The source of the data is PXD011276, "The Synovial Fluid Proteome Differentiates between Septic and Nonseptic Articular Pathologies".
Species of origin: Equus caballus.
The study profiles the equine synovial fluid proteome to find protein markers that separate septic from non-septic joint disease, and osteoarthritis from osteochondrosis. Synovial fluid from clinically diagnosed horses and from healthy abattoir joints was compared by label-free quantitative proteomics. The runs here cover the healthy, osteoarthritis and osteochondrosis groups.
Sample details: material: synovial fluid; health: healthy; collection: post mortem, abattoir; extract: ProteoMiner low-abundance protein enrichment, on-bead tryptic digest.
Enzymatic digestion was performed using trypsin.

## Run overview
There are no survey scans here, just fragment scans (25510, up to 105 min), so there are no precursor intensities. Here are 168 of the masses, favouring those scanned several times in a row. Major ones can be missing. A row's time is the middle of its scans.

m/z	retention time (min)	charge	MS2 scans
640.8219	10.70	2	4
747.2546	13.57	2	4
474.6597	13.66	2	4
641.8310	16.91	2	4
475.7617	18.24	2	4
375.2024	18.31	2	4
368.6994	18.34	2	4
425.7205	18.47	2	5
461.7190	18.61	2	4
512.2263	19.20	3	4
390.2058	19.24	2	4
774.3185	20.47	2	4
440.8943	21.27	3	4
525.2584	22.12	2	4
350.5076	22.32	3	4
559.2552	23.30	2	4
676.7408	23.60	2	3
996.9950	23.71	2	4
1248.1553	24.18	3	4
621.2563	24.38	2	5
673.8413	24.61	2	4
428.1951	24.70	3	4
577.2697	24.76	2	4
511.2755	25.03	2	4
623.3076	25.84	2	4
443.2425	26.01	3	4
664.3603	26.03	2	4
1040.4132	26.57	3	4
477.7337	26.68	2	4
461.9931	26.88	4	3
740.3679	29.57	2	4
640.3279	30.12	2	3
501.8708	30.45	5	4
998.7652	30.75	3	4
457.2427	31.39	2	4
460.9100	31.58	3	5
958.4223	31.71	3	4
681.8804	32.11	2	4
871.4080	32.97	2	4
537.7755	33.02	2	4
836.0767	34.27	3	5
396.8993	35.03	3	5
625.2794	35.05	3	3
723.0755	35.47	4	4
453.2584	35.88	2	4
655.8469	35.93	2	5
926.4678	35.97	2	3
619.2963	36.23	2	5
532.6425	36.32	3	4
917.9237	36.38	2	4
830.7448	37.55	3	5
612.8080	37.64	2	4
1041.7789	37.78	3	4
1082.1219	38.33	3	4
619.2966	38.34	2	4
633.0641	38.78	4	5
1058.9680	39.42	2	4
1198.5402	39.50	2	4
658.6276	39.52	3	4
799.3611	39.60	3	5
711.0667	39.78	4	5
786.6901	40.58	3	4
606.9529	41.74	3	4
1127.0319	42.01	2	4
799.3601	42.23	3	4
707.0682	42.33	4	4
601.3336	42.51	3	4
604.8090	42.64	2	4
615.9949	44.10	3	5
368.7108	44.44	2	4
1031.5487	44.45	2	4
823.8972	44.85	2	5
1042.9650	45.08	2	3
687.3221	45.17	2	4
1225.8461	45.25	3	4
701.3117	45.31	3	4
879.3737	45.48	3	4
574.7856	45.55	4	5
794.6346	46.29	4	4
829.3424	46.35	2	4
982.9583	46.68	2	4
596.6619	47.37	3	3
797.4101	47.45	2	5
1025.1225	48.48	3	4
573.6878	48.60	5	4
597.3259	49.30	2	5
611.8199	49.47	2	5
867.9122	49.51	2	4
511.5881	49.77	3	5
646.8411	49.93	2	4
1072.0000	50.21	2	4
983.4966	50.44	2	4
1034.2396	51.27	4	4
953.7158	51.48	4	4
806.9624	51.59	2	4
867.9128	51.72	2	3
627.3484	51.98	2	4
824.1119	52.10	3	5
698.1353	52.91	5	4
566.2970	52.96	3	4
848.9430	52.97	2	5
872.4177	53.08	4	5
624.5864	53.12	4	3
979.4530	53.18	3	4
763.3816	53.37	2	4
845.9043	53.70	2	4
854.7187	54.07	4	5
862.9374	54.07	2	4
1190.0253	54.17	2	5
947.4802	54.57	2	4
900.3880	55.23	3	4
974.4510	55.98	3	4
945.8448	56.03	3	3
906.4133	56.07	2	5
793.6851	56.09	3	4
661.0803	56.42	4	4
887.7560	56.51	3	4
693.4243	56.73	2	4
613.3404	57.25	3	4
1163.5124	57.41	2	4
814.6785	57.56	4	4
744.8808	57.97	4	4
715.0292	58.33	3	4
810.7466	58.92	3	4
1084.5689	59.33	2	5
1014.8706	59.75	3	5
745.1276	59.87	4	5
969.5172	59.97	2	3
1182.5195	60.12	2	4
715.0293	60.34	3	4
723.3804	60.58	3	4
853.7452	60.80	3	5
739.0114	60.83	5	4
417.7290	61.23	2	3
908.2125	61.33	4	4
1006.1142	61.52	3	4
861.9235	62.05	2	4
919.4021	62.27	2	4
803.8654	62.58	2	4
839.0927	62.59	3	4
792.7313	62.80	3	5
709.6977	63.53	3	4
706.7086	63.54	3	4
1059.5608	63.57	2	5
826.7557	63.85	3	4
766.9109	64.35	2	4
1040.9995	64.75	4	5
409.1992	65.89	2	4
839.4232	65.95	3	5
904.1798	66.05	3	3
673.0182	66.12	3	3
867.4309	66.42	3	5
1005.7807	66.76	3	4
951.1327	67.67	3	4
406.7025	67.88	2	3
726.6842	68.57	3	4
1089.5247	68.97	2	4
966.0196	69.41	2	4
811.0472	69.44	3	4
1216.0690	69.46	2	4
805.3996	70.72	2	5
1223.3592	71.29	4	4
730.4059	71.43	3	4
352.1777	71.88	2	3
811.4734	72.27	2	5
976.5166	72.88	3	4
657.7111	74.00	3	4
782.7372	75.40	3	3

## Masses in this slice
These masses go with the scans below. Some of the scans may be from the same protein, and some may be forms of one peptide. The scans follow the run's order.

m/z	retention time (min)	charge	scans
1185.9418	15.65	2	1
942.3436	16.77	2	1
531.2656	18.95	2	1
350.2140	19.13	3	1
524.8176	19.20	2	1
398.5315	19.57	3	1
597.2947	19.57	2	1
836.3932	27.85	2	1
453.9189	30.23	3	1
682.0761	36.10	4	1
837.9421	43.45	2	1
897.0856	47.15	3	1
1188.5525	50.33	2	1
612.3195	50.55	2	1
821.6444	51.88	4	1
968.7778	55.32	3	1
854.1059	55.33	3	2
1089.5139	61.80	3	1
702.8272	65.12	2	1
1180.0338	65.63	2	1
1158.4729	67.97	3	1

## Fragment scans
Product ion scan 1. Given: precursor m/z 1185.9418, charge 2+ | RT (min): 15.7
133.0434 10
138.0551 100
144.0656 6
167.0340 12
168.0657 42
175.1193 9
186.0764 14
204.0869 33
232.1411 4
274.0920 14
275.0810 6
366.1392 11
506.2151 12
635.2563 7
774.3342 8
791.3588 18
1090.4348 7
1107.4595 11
Peak assignments:
133.0434	imm C(cam)
175.1193	y1
232.1411	y2
506.2151	y4
774.3342	y6-NH3
791.3588	y6
1090.4348	y9-NH3
1107.4595	y9
Candidate sequences: {"LEC[Carbamidomethyl]NGENDC[Carbamidomethyl]GDNSDERNC[Carbamidomethyl]GR": "very likely"}
Source protein: Complement component C6 (C6, A0A5F5PZ48)

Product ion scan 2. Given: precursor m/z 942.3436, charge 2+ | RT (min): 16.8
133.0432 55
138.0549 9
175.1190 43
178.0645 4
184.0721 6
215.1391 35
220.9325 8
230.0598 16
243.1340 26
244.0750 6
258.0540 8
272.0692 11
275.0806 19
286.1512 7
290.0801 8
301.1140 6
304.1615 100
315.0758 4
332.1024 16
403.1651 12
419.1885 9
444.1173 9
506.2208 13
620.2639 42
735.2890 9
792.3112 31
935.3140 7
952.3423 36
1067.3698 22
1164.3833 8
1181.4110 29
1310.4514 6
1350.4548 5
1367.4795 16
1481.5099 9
Compared with scan 1, this peptide measures about 487.20 Da lighter. Shared peaks include that scan's y1. Moved by the same mass: scan 1's y6 to 304.1615 (y2 here), y9 to 620.2639 (y5 here).
Peak assignments:
133.0432	imm C(cam)
175.1190	y1
215.1391	a2
243.1340	b2
272.0692	internal-EC[Carbamidomethyl]-H2O
275.0806	internal-C[Carbamidomethyl]N
286.1512	y2-H2O
290.0801	internal-EC[Carbamidomethyl]
301.1140	internal-NGE
304.1615	y2
332.1024	internal-C[Carbamidomethyl]NG
403.1651	b3
419.1885	y3
506.2208	y4
620.2639	y5
735.2890	y6
792.3112	y7
935.3140	y8-NH3
952.3423	y8
1067.3698	y9
1164.3833	y10-NH3
1181.4110	y10
1310.4514	y11
1350.4548	y12-NH3
1367.4795	y12
1481.5099	y13
Candidate sequences: {"LEC[Carbamidomethyl]NGENDC[Carbamidomethyl]GDNSDER": "near certain"}
Source protein: Complement component C6 (C6, A0A5F5PZ48)

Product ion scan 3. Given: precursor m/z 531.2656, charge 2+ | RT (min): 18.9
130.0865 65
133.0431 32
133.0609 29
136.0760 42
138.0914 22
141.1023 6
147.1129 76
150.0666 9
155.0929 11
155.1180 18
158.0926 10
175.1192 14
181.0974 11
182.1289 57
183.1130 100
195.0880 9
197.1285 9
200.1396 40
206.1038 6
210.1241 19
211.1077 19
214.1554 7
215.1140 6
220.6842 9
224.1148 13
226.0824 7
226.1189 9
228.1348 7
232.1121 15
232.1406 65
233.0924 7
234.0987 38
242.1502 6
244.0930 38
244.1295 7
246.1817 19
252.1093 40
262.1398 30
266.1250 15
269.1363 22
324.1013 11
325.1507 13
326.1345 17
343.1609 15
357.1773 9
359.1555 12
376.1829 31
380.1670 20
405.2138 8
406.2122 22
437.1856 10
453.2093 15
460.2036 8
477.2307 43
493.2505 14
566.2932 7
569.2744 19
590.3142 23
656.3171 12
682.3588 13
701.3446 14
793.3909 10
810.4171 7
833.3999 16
Peak assignments:
130.0865	y1-NH3
133.0431	imm C(cam)
136.0760	imm Y
147.1129	y1
224.1148	a3
234.0987	b3-H2O
246.1817	y2
252.1093	b3
380.1670	b4
405.2138	internal-QLY
406.2122	y3
437.1856	internal-LYC[Carbamidomethyl]
493.2505	b5
569.2744	y4
656.3171	b6
682.3588	y5
793.3909	y6-NH3
810.4171	y6
Candidate sequences: {"GGHQLYC[Carbamidomethyl]VK": "very likely"}
Source protein: Complement component C6 (C6, A0A5F5PZ48)
Likely co-fragmented peptide: QVDQLTNDK, 2+, precursor 530.77. Ions: b2 228.1348, y2 262.1398, b3 343.1609, y3 376.1829, y4 477.2307, y5 590.3142, y7 833.3999

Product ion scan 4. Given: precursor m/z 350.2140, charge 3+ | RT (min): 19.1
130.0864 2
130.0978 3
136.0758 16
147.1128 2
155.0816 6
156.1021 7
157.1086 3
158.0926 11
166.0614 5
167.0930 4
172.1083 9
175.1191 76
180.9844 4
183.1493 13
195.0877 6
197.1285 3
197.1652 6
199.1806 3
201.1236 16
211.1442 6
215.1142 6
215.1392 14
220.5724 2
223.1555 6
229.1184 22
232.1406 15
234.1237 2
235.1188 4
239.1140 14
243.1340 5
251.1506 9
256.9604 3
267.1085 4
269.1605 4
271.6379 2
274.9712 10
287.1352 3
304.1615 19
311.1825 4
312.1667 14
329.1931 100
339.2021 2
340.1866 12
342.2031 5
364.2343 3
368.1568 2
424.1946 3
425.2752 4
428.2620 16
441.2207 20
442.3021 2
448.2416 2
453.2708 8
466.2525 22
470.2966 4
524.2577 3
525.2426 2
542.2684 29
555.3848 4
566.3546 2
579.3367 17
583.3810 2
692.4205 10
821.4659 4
Peak assignments:
155.0816	internal-PG
157.1086	y1-H2O
158.0926	y1-NH3
175.1191	y1
201.1236	internal-VE-CO
211.1442	b2-NH3
215.1142	y2-NH3
215.1392	internal-EI-CO
223.1555	internal-LH-CO
229.1184	internal-VE
232.1406	y2
235.1188	internal-HP
243.1340	internal-EI
251.1506	internal-LH
311.1825	y3-H2O
312.1667	y3-NH3
329.1931	y3
339.2021	b3-H2O
340.1866	b3-NH3
342.2031	internal-VEI
364.2343	internal-ILH
442.3021	a4
448.2416	y4-H2O
453.2708	b4-NH3
466.2525	y4
470.2966	b4
555.3848	a5
566.3546	b5-NH3
579.3367	y5
583.3810	b5
692.4205	y6
821.4659	y7
Candidate sequences: {"KVEILHPGR": "near certain"}
Source protein: Complement component C6 (C6, A0A5F5PZ48)

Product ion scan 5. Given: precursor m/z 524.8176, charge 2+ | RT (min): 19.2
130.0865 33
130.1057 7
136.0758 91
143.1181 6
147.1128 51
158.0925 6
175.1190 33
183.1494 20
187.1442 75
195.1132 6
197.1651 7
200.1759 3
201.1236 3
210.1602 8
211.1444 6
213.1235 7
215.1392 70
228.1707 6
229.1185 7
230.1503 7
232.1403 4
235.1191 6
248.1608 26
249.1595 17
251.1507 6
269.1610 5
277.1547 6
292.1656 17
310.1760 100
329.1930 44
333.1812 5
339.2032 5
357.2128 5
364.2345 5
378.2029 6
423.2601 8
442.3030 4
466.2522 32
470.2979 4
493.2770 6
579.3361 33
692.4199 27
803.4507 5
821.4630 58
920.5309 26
Same neutral mass as scan 4, at another charge and at about the same time. Recurring here: scan 4's b4, y1, y2, y3, y4, y5, y6 and y7.
Peak assignments:
158.0925	y1-NH3
175.1190	y1
200.1759	a2
210.1602	b2-H2O
211.1444	b2-NH3
228.1707	b2
232.1403	y2
329.1930	y3
339.2032	b3-H2O
357.2128	b3
364.2345	internal-ILH
442.3030	a4
466.2522	y4
470.2979	b4
493.2770	internal-EILH
579.3361	y5
692.4199	y6
803.4507	y7-H2O
821.4630	y7
920.5309	y8
Candidate sequences: {"KVEILHPGR": "near certain"}
Source protein: Complement component C6 (C6, A0A5F5PZ48)

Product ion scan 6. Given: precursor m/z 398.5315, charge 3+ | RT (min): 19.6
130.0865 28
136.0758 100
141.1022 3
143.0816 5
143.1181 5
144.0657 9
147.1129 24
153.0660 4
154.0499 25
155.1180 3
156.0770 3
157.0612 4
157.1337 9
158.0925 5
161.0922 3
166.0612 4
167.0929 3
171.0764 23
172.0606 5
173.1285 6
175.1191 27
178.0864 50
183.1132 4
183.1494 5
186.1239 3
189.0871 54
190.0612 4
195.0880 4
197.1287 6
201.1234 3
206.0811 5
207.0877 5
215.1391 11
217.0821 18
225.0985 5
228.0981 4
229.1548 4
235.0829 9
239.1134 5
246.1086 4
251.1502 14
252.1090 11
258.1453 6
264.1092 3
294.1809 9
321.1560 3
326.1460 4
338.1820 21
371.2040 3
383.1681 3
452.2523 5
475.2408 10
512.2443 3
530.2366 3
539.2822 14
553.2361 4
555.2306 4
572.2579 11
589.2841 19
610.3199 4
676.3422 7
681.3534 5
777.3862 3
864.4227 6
Peak assignments:
130.0865	y1-NH3
147.1129	y1
183.1132	y3++
189.0871	a2
217.0821	b2
228.0981	internal-SSA-H2O
246.1086	internal-SSA
294.1809	y2
326.1460	internal-STH
383.1681	internal-HSSA
452.2523	y4
539.2822	y5
676.3422	y6
777.3862	y7
864.4227	y8
Candidate sequences: {"SEISTHSSAFK": "near certain"}
Source protein: Complement component C6 (C6, A0A5F5PZ48)

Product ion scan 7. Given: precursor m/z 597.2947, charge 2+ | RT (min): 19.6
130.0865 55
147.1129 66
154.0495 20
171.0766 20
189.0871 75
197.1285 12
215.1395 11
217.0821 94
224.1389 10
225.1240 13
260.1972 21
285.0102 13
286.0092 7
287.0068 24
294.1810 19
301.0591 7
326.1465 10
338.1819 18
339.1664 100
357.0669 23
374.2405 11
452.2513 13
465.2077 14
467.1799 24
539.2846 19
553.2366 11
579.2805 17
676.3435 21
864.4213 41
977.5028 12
Same neutral mass as scan 6, at another charge and at about the same time. Recurring here: that scan's b2, y1, y2, y4, y5, y6 and y8.
Peak assignments:
130.0865	y1-NH3
147.1129	y1
189.0871	a2
217.0821	b2
294.1810	y2
326.1465	internal-STH
452.2513	y4
539.2846	y5
676.3435	y6
864.4213	y8
977.5028	y9
Candidate sequences: {"SEISTHSSAFK": "near certain"}
Source protein: Complement component C6 (C6, A0A5F5PZ48)

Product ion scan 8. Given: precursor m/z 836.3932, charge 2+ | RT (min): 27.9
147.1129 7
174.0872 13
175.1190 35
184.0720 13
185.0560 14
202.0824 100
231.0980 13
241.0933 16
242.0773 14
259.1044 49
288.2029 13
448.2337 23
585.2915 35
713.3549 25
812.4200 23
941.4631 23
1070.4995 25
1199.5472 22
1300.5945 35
Peak assignments:
174.0872	a2
175.1190	y1
184.0720	b2-H2O
185.0560	b2-NH3
202.0824	b2
231.0980	internal-TE
241.0933	b3-H2O
242.0773	b3-NH3
259.1044	b3
288.2029	y2
448.2337	y3
585.2915	y4
713.3549	y5
812.4200	y6
941.4631	y7
1070.4995	y8
1199.5472	y9
1300.5945	y10
Candidate sequences: {"NSGLTEEEVQHC[Carbamidomethyl]IR": "near certain"}
Source protein: Complement component C6 (C6, A0A5F5PZ48)

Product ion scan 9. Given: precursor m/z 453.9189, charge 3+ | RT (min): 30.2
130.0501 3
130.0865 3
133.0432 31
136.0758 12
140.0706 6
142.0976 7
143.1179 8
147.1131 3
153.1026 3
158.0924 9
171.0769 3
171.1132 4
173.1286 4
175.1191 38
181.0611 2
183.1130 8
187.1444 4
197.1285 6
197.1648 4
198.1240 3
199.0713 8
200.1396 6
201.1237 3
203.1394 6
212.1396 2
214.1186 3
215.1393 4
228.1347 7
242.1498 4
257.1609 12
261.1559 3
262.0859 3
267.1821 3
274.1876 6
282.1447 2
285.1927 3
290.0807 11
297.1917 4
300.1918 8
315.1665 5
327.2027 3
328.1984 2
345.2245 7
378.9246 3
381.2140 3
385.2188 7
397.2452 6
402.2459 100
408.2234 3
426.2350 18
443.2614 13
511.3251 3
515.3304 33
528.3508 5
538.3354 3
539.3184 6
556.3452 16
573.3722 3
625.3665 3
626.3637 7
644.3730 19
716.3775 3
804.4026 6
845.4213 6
Peak assignments:
133.0432	imm C(cam)
143.1179	internal-IG-CO
158.0924	y1-NH3
171.1132	internal-IG
173.1286	internal-TV-CO
175.1191	y1
183.1130	internal-TV-H2O
200.1396	internal-NI-CO
201.1237	internal-TV
212.1396	b2-H2O
214.1186	internal-VN
228.1347	internal-NI
242.1498	internal-IGA
257.1609	y2-NH3
262.0859	internal-C[Carbamidomethyl]E-CO
274.1876	y2
290.0807	internal-C[Carbamidomethyl]E
315.1665	internal-TVN
327.2027	internal-VNI
328.1984	y3-NH3
345.2245	y3
385.2188	y4-NH3
402.2459	y4
426.2350	b4-NH3
443.2614	b4
515.3304	y5
528.3508	a5
538.3354	b5-H2O
539.3184	b5-NH3
556.3452	b5
626.3637	y6-H2O
644.3730	y6
716.3775	b6
804.4026	y7
845.4213	b7
Candidate sequences: {"KTVNIC[Carbamidomethyl]EIGAVR": "near certain"}
Source protein: Complement component C6 (C6, A0A5F5PZ48)

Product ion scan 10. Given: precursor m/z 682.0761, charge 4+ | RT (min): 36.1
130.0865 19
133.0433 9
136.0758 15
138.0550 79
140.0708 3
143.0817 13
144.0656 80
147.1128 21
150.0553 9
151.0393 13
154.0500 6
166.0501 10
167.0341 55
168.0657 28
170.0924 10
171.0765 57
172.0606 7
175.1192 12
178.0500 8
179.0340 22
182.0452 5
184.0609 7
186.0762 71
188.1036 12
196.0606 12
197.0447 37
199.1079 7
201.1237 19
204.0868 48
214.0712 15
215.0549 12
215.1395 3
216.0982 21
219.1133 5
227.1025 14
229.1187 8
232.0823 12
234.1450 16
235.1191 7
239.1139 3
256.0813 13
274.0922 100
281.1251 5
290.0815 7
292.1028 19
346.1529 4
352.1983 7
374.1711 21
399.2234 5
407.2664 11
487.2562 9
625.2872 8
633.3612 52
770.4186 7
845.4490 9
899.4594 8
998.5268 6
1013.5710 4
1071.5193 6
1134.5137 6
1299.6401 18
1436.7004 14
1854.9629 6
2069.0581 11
Peak assignments: -
Candidate sequences: no reliable match

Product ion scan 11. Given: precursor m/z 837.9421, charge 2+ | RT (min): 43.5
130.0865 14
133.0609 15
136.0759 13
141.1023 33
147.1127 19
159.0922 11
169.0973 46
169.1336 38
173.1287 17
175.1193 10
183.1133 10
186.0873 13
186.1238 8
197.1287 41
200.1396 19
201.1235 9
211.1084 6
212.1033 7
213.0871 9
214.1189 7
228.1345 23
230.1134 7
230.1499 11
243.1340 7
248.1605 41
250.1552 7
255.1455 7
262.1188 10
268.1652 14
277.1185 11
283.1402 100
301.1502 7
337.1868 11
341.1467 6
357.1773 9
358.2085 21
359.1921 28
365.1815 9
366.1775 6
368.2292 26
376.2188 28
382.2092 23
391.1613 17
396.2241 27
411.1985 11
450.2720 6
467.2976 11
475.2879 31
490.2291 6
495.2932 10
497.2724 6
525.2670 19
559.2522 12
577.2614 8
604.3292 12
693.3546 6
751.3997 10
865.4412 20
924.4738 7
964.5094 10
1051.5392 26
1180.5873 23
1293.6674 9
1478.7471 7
Peak assignments:
130.0865	y1-NH3
141.1023	internal-PA-CO
147.1127	y1
169.0973	internal-PA
169.1336	a2
186.0873	internal-AN
186.1238	internal-VN-CO
197.1287	b2
200.1396	internal-NL-CO
212.1033	internal-QT-H2O
214.1189	internal-VN
228.1345	internal-NL
230.1134	internal-QT
230.1499	y2-H2O
243.1340	internal-LE
248.1605	y2
250.1552	b3-H2O
262.1188	internal-NF
268.1652	b3
277.1185	internal-FE
283.1402	internal-PAN
301.1502	internal-SVN
357.1773	internal-NLE
358.2085	y3-H2O
359.1921	y3-NH3
365.1815	b4-NH3
376.2188	y3
382.2092	b4
391.1613	internal-NFE
396.2241	internal-PANL
467.2976	a5
475.2879	y4
490.2291	internal-VNFE
495.2932	b5
525.2670	internal-PANLE
604.3292	y5
693.3546	b7-H2O
751.3997	y6
865.4412	y7
924.4738	b9
964.5094	y8
1051.5392	y9
1180.5873	y10
1293.6674	y11
1478.7471	y13
Candidate sequences: {"VPANLESVNFEVQTK": "near certain"}
Source protein: Complement component C6 (C6, A0A5F5PZ48)

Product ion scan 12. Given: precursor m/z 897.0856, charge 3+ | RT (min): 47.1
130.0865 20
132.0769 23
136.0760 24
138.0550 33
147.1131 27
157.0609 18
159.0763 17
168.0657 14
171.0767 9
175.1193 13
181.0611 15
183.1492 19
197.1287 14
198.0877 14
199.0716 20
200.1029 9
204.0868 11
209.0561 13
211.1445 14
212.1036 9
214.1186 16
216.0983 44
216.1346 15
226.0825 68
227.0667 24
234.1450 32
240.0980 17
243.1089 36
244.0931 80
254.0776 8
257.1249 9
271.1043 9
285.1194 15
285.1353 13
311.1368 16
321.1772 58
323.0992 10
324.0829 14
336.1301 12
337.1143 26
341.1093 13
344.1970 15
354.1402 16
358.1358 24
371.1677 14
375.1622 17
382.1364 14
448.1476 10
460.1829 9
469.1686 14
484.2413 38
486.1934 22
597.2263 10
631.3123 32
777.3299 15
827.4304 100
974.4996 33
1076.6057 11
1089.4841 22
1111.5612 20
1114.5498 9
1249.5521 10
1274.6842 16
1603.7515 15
Peak assignments:
130.0865	y1-NH3
136.0760	imm Y
147.1131	y1
159.0763	internal-AS
197.1287	internal-PV
200.1029	internal-QA
214.1186	internal-GVG
216.0983	a2
216.1346	y2-H2O
226.0825	b2-H2O
227.0667	b2-NH3
234.1450	y2
243.1089	internal-NQ
244.0931	b2
257.1249	internal-QQ
285.1353	internal-FH
311.1368	internal-FY
321.1772	y3
341.1093	b3-NH3
344.1970	internal-FPV
358.1358	b3
371.1677	internal-NQQ
469.1686	b4-NH3
484.2413	y4
486.1934	b4
597.2263	b5-NH3
631.3123	y5
827.4304	y7
974.4996	y8
1111.5612	y9
1603.7515	y14
Candidate sequences: {"NENQQASASGVGSSNFHFPVFYSSK": "near certain"}
Source protein: Complement component C6 (C6, A0A5F5PZ48)

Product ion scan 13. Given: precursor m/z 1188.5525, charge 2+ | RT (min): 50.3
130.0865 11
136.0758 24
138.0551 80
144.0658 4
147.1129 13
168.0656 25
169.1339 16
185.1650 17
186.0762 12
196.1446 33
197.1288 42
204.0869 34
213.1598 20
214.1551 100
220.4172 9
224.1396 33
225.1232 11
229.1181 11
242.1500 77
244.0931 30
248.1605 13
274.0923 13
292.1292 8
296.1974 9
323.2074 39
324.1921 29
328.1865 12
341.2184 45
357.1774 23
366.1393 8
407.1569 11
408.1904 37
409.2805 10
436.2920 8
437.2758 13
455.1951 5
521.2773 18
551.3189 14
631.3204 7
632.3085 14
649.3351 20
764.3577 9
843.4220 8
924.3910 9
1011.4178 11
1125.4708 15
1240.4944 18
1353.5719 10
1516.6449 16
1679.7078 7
Peak assignments:
130.0865	y1-NH3
136.0758	imm Y
147.1129	y1
185.1650	internal-IV-CO
213.1598	internal-IV
214.1551	a2
224.1396	b2-H2O
225.1232	b2-NH3
229.1181	internal-ID
242.1500	b2
244.0931	internal-DQ
248.1605	y2
292.1292	internal-QY
323.2074	b3-H2O
324.1921	b3-NH3
328.1865	internal-VID
341.2184	b3
357.1774	internal-IDQ
407.1569	internal-DQY
408.1904	y3
436.2920	b4-H2O
437.2758	b4-NH3
455.1951	internal-QYY
521.2773	y4
551.3189	b5-H2O
631.3204	y5-H2O
632.3085	y5-NH3
649.3351	y5
764.3577	y6
843.4220	b7-NH3
924.3910	y7
1011.4178	y8
1125.4708	y9
1240.4944	y10
1353.5719	y11
1516.6449	y12
1679.7078	y13
Candidate sequences: {"QIVIDQYYLDNSC[Carbamidomethyl]DQLC[Carbamidomethyl]TK": "near certain"}
Source protein: Complement component C6 (C6, A0A5F5PZ48)

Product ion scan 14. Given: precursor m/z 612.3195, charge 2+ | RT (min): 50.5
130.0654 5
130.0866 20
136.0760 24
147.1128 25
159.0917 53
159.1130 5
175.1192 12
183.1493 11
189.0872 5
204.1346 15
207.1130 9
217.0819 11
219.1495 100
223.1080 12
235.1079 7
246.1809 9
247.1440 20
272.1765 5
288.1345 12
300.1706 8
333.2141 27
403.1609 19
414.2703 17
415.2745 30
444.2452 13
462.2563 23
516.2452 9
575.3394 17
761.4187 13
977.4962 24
Peak assignments:
130.0866	y1-NH3
147.1128	y1
159.0917	imm W
189.0872	internal-SE-CO
207.1130	internal-FS-CO
217.0819	internal-SE
219.1495	a2
235.1079	internal-FS
246.1809	y2
247.1440	b2
272.1765	internal-WL-CO
300.1706	internal-WL
333.2141	y3
403.1609	internal-SEW
444.2452	y4-H2O
462.2563	y4
516.2452	internal-SEWL
575.3394	y5
761.4187	y6
977.4962	y8
Candidate sequences: {"VFSEWLESVK": "near certain"}
Source protein: Complement component C6 (C6, A0A5F5PZ48)

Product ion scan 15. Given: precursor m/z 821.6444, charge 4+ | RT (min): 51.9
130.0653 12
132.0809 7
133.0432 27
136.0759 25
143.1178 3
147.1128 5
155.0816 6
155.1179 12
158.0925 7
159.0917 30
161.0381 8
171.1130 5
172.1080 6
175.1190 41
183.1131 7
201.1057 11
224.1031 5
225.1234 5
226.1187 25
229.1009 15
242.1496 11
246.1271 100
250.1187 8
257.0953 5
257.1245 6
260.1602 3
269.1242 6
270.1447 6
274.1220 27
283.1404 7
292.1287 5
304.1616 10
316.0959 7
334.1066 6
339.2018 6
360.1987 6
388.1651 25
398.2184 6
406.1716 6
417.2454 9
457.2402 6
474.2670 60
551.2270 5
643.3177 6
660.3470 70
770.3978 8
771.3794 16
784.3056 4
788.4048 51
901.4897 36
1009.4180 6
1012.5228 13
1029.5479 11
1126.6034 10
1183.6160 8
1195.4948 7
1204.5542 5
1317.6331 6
Peak assignments:
133.0432	a1
136.0759	imm Y
143.1178	internal-GL-CO
155.0816	internal-GP
158.0925	y1-NH3
159.0917	imm W
171.1130	internal-GL
175.1190	y1
226.1187	internal-PQ
242.1496	internal-QL
246.1271	a2
257.1245	internal-QQ
274.1220	b2
283.1404	internal-GPQ
292.1287	internal-YQ
304.1616	y2
339.2018	internal-PQL
388.1651	b3
398.2184	internal-LHF
406.1716	internal-NYQ
417.2454	y3
457.2402	y4-NH3
474.2670	y4
551.2270	b4
643.3177	y5-NH3
660.3470	y5
770.3978	y6-H2O
771.3794	y6-NH3
788.4048	y6
901.4897	y7
1012.5228	y8-NH3
1029.5479	y8
1126.6034	y9
1183.6160	y10
1204.5542	b9
1317.6331	b10
Candidate sequences: {"C[Carbamidomethyl]LNYQQLHFLHVGSC[Carbamidomethyl]QDGPQLQWGLER": "near certain"}
Source protein: Complement component C6 (C6, A0A5F5PZ48)

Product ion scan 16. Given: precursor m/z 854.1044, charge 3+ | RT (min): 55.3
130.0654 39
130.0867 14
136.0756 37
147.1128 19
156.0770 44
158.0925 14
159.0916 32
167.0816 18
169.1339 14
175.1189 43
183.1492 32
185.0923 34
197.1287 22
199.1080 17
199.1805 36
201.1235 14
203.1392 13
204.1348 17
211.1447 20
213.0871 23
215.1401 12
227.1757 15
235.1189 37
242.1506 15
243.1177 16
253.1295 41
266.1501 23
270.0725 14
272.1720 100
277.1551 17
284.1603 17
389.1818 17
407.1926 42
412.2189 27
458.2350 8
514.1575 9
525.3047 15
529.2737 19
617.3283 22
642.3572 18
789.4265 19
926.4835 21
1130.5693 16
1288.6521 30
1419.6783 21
Peak assignments:
136.0756	imm Y
158.0925	y1-NH3
175.1189	y1
242.1506	internal-LAG
266.1501	internal-PSV-H2O
272.1720	y2
284.1603	internal-PSV
389.1818	b3-H2O
407.1926	b3
412.2189	internal-PSVQ
458.2350	y4
525.3047	internal-PSVQL
529.2737	y5
617.3283	b5
642.3572	y6
789.4265	y7
926.4835	y8
1130.5693	y10
1288.6521	y12
1419.6783	y13
Candidate sequences: {"KYDPIPSVQLMGTGFHFLAGEPR": "near certain"}
Source protein: Complement component C6 (C6, A0A5F5PZ48)

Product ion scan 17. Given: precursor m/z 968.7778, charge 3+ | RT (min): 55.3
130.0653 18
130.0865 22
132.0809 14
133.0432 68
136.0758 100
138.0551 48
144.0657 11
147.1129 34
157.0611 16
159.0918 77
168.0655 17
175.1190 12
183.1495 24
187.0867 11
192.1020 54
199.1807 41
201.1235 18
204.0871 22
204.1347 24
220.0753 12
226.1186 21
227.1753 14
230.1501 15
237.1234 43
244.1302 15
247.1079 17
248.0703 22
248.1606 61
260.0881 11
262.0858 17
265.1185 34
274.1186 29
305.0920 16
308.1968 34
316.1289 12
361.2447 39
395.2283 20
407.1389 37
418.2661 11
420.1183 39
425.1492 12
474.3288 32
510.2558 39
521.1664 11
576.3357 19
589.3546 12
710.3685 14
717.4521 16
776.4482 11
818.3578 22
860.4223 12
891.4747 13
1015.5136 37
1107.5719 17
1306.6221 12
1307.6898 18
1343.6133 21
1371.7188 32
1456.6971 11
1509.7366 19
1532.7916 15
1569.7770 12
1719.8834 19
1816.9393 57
Peak assignments:
130.0865	y1-NH3
133.0432	imm C(cam)
136.0758	imm Y
147.1129	y1
159.0918	imm W
199.1807	internal-IL-CO
201.1235	internal-IS
220.0753	internal-C[Carbamidomethyl]S-CO
227.1753	internal-IL
230.1501	y2-H2O
237.1234	a2
244.1302	internal-KD
247.1079	b2-H2O
248.0703	internal-C[Carbamidomethyl]S
248.1606	y2
260.0881	internal-SGD
262.0858	internal-TC[Carbamidomethyl]
265.1185	b2
274.1186	internal-SW
305.0920	internal-C[Carbamidomethyl]SG
308.1968	internal-PPI
361.2447	y3
395.2283	internal-PPIS
407.1389	b3-H2O
420.1183	internal-C[Carbamidomethyl]SGD
425.1492	b3
474.3288	y4
510.2558	internal-PPISD
589.3546	y5
717.4521	y6
1107.5719	y9
1307.6898	y11
1509.7366	y13
1719.8834	y15
1816.9393	y16
Candidate sequences: {"YTC[Carbamidomethyl]SGDSWMPPISDSLTC[Carbamidomethyl]EKDILTK": "near certain"}
Source protein: Complement component C6 (C6, A0A5F5PZ48)

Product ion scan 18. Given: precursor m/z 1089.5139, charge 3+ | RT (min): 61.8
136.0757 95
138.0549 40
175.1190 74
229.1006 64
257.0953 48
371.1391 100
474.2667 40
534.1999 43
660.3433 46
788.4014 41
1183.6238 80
Peak assignments:
136.0757	imm Y
175.1190	y1
229.1006	a2
257.0953	b2
371.1391	b3
474.2667	y4
534.1999	b4
660.3433	y5
788.4014	y6
1183.6238	y10
Candidate sequences: {"C[Pyro-carbamidomethyl]LNYQQLHFLHVGSC[Carbamidomethyl]QDGPQLQWGLER": "toss-up"}
Source protein: Complement component C6 (C6, A0A5F5PZ48), if the peptide is right

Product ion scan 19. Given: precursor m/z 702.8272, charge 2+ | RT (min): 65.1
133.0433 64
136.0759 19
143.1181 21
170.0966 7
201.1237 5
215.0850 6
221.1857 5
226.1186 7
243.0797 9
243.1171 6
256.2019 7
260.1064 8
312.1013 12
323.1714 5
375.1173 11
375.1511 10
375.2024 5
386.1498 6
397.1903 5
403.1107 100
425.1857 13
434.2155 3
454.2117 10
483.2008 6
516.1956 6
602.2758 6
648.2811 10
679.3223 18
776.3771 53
Peak assignments:
133.0433	imm C(cam)
215.0850	a2
226.1186	internal-PQ
243.0797	b2
260.1064	internal-VC[Carbamidomethyl]
323.1714	internal-PPQ
375.1173	a3
386.1498	internal-PQC[Carbamidomethyl]
403.1107	b3
454.2117	y3
483.2008	internal-PPQC[Carbamidomethyl]
516.1956	b4
679.3223	y5
776.3771	y6
Candidate sequences: {"C[Pyro-carbamidomethyl]VC[Carbamidomethyl]LLPPQC[Carbamidomethyl]FK": "likely"}
Source protein: Complement component C6 (C6, A0A5F5PZ48), if the peptide is right

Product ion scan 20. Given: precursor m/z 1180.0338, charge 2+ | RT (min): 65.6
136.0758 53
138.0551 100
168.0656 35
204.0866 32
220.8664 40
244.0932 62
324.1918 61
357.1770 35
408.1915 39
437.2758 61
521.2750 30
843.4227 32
Peak assignments:
136.0758	imm Y
244.0932	internal-DQ
324.1918	b3
357.1770	internal-IDQ
408.1915	y3
437.2758	b4
521.2750	y4
843.4227	b7
Candidate sequences: {"[Gln->pyro-Glu]-QIVIDQYYLDNSC[Carbamidomethyl]DQLC[Carbamidomethyl]TK": "very likely"}
Source protein: Complement component C6 (C6, A0A5F5PZ48)

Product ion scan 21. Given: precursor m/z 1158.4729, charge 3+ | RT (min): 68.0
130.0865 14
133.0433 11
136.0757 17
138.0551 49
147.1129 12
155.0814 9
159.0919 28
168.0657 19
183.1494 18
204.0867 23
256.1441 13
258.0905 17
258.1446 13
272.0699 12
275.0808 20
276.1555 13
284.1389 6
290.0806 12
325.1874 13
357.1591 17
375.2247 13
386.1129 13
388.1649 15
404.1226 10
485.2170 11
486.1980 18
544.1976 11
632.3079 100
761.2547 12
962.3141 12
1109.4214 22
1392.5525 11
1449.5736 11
Peak assignments:
130.0865	y1-NH3
133.0433	imm C(cam)
136.0757	imm Y
147.1129	y1
155.0814	internal-GP
159.0919	imm W
256.1441	internal-PW-CO
258.0905	internal-C[Carbamidomethyl]P
258.1446	y2-H2O
272.0699	b2-H2O
275.0808	internal-C[Carbamidomethyl]N
276.1555	y2
284.1389	internal-PW
290.0806	b2
325.1874	internal-PIN
357.1591	internal-PC[Carbamidomethyl]V
375.2247	y3
386.1129	b3-H2O
388.1649	internal-INC[Carbamidomethyl]
404.1226	b3
485.2170	internal-C[Carbamidomethyl]PIN
486.1980	internal-PWSD
632.3079	y5
761.2547	internal-PWSDC[Carbamidomethyl]D
962.3141	b7-NH3
1109.4214	y9
1392.5525	y11
1449.5736	y12
Candidate sequences: {"EC[Carbamidomethyl]NWQTC[Carbamidomethyl]PINC[Carbamidomethyl]LLGDYGPWSDC[Carbamidomethyl]DPC[Carbamidomethyl]VEK": "very likely"}
Source protein: Complement component C6 (C6, A0A5F5PZ48)

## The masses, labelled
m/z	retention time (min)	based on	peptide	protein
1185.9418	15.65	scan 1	LEC[Carbamidomethyl]NGENDC[Carbamidomethyl]GDNSDERNC[Carbamidomethyl]GR	Complement component C6 (A0A5F5PZ48)
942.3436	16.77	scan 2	LEC[Carbamidomethyl]NGENDC[Carbamidomethyl]GDNSDER	Complement component C6 (A0A5F5PZ48)
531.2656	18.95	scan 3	GGHQLYC[Carbamidomethyl]VK	Complement component C6 (A0A5F5PZ48)
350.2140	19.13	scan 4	KVEILHPGR	Complement component C6 (A0A5F5PZ48)
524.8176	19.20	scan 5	KVEILHPGR	Complement component C6 (A0A5F5PZ48)
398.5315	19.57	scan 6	SEISTHSSAFK	Complement component C6 (A0A5F5PZ48)
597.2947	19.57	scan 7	SEISTHSSAFK	Complement component C6 (A0A5F5PZ48)
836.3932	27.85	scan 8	NSGLTEEEVQHC[Carbamidomethyl]IR	Complement component C6 (A0A5F5PZ48)
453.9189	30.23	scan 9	KTVNIC[Carbamidomethyl]EIGAVR	Complement component C6 (A0A5F5PZ48)
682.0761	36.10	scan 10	unlabelled	-
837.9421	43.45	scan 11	VPANLESVNFEVQTK	Complement component C6 (A0A5F5PZ48)
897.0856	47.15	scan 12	NENQQASASGVGSSNFHFPVFYSSK	Complement component C6 (A0A5F5PZ48)
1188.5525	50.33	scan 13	QIVIDQYYLDNSC[Carbamidomethyl]DQLC[Carbamidomethyl]TK	Complement component C6 (A0A5F5PZ48)
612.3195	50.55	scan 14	VFSEWLESVK	Complement component C6 (A0A5F5PZ48)
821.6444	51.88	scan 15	C[Carbamidomethyl]LNYQQLHFLHVGSC[Carbamidomethyl]QDGPQLQWGLER	Complement component C6 (A0A5F5PZ48)
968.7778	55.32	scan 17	YTC[Carbamidomethyl]SGDSWMPPISDSLTC[Carbamidomethyl]EKDILTK	Complement component C6 (A0A5F5PZ48)
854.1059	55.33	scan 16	KYDPIPSVQLMGTGFHFLAGEPR	Complement component C6 (A0A5F5PZ48)
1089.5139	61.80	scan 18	C[Pyro-carbamidomethyl]LNYQQLHFLHVGSC[Carbamidomethyl]QDGPQLQWGLER (only a guess)	Complement component C6 (A0A5F5PZ48), if the peptide is right
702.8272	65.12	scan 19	C[Pyro-carbamidomethyl]VC[Carbamidomethyl]LLPPQC[Carbamidomethyl]FK (uncertain)	Complement component C6 (A0A5F5PZ48), if the peptide is right
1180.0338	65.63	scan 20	[Gln->pyro-Glu]-QIVIDQYYLDNSC[Carbamidomethyl]DQLC[Carbamidomethyl]TK	Complement component C6 (A0A5F5PZ48)
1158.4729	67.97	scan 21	EC[Carbamidomethyl]NWQTC[Carbamidomethyl]PINC[Carbamidomethyl]LLGDYGPWSDC[Carbamidomethyl]DPC[Carbamidomethyl]VEK	Complement component C6 (A0A5F5PZ48)

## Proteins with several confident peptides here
- Scans 1, 2, 3, 4, 5, 6, 7, 8, 9, 11, 12, 13, 14, 15, 16, 17, 20 and 21: 15 peptides of Complement component C6 (C6, A0A5F5PZ48). These scans cover residues 69-87, 92-119, 176-195, 203-225, 252-266, 284-308, 310-320, 408-421, 488-497, 764-788, 843-869, 911-919, 927-938 and 943-951 of its 954 residues. Scans 18 and 19 may belong here too.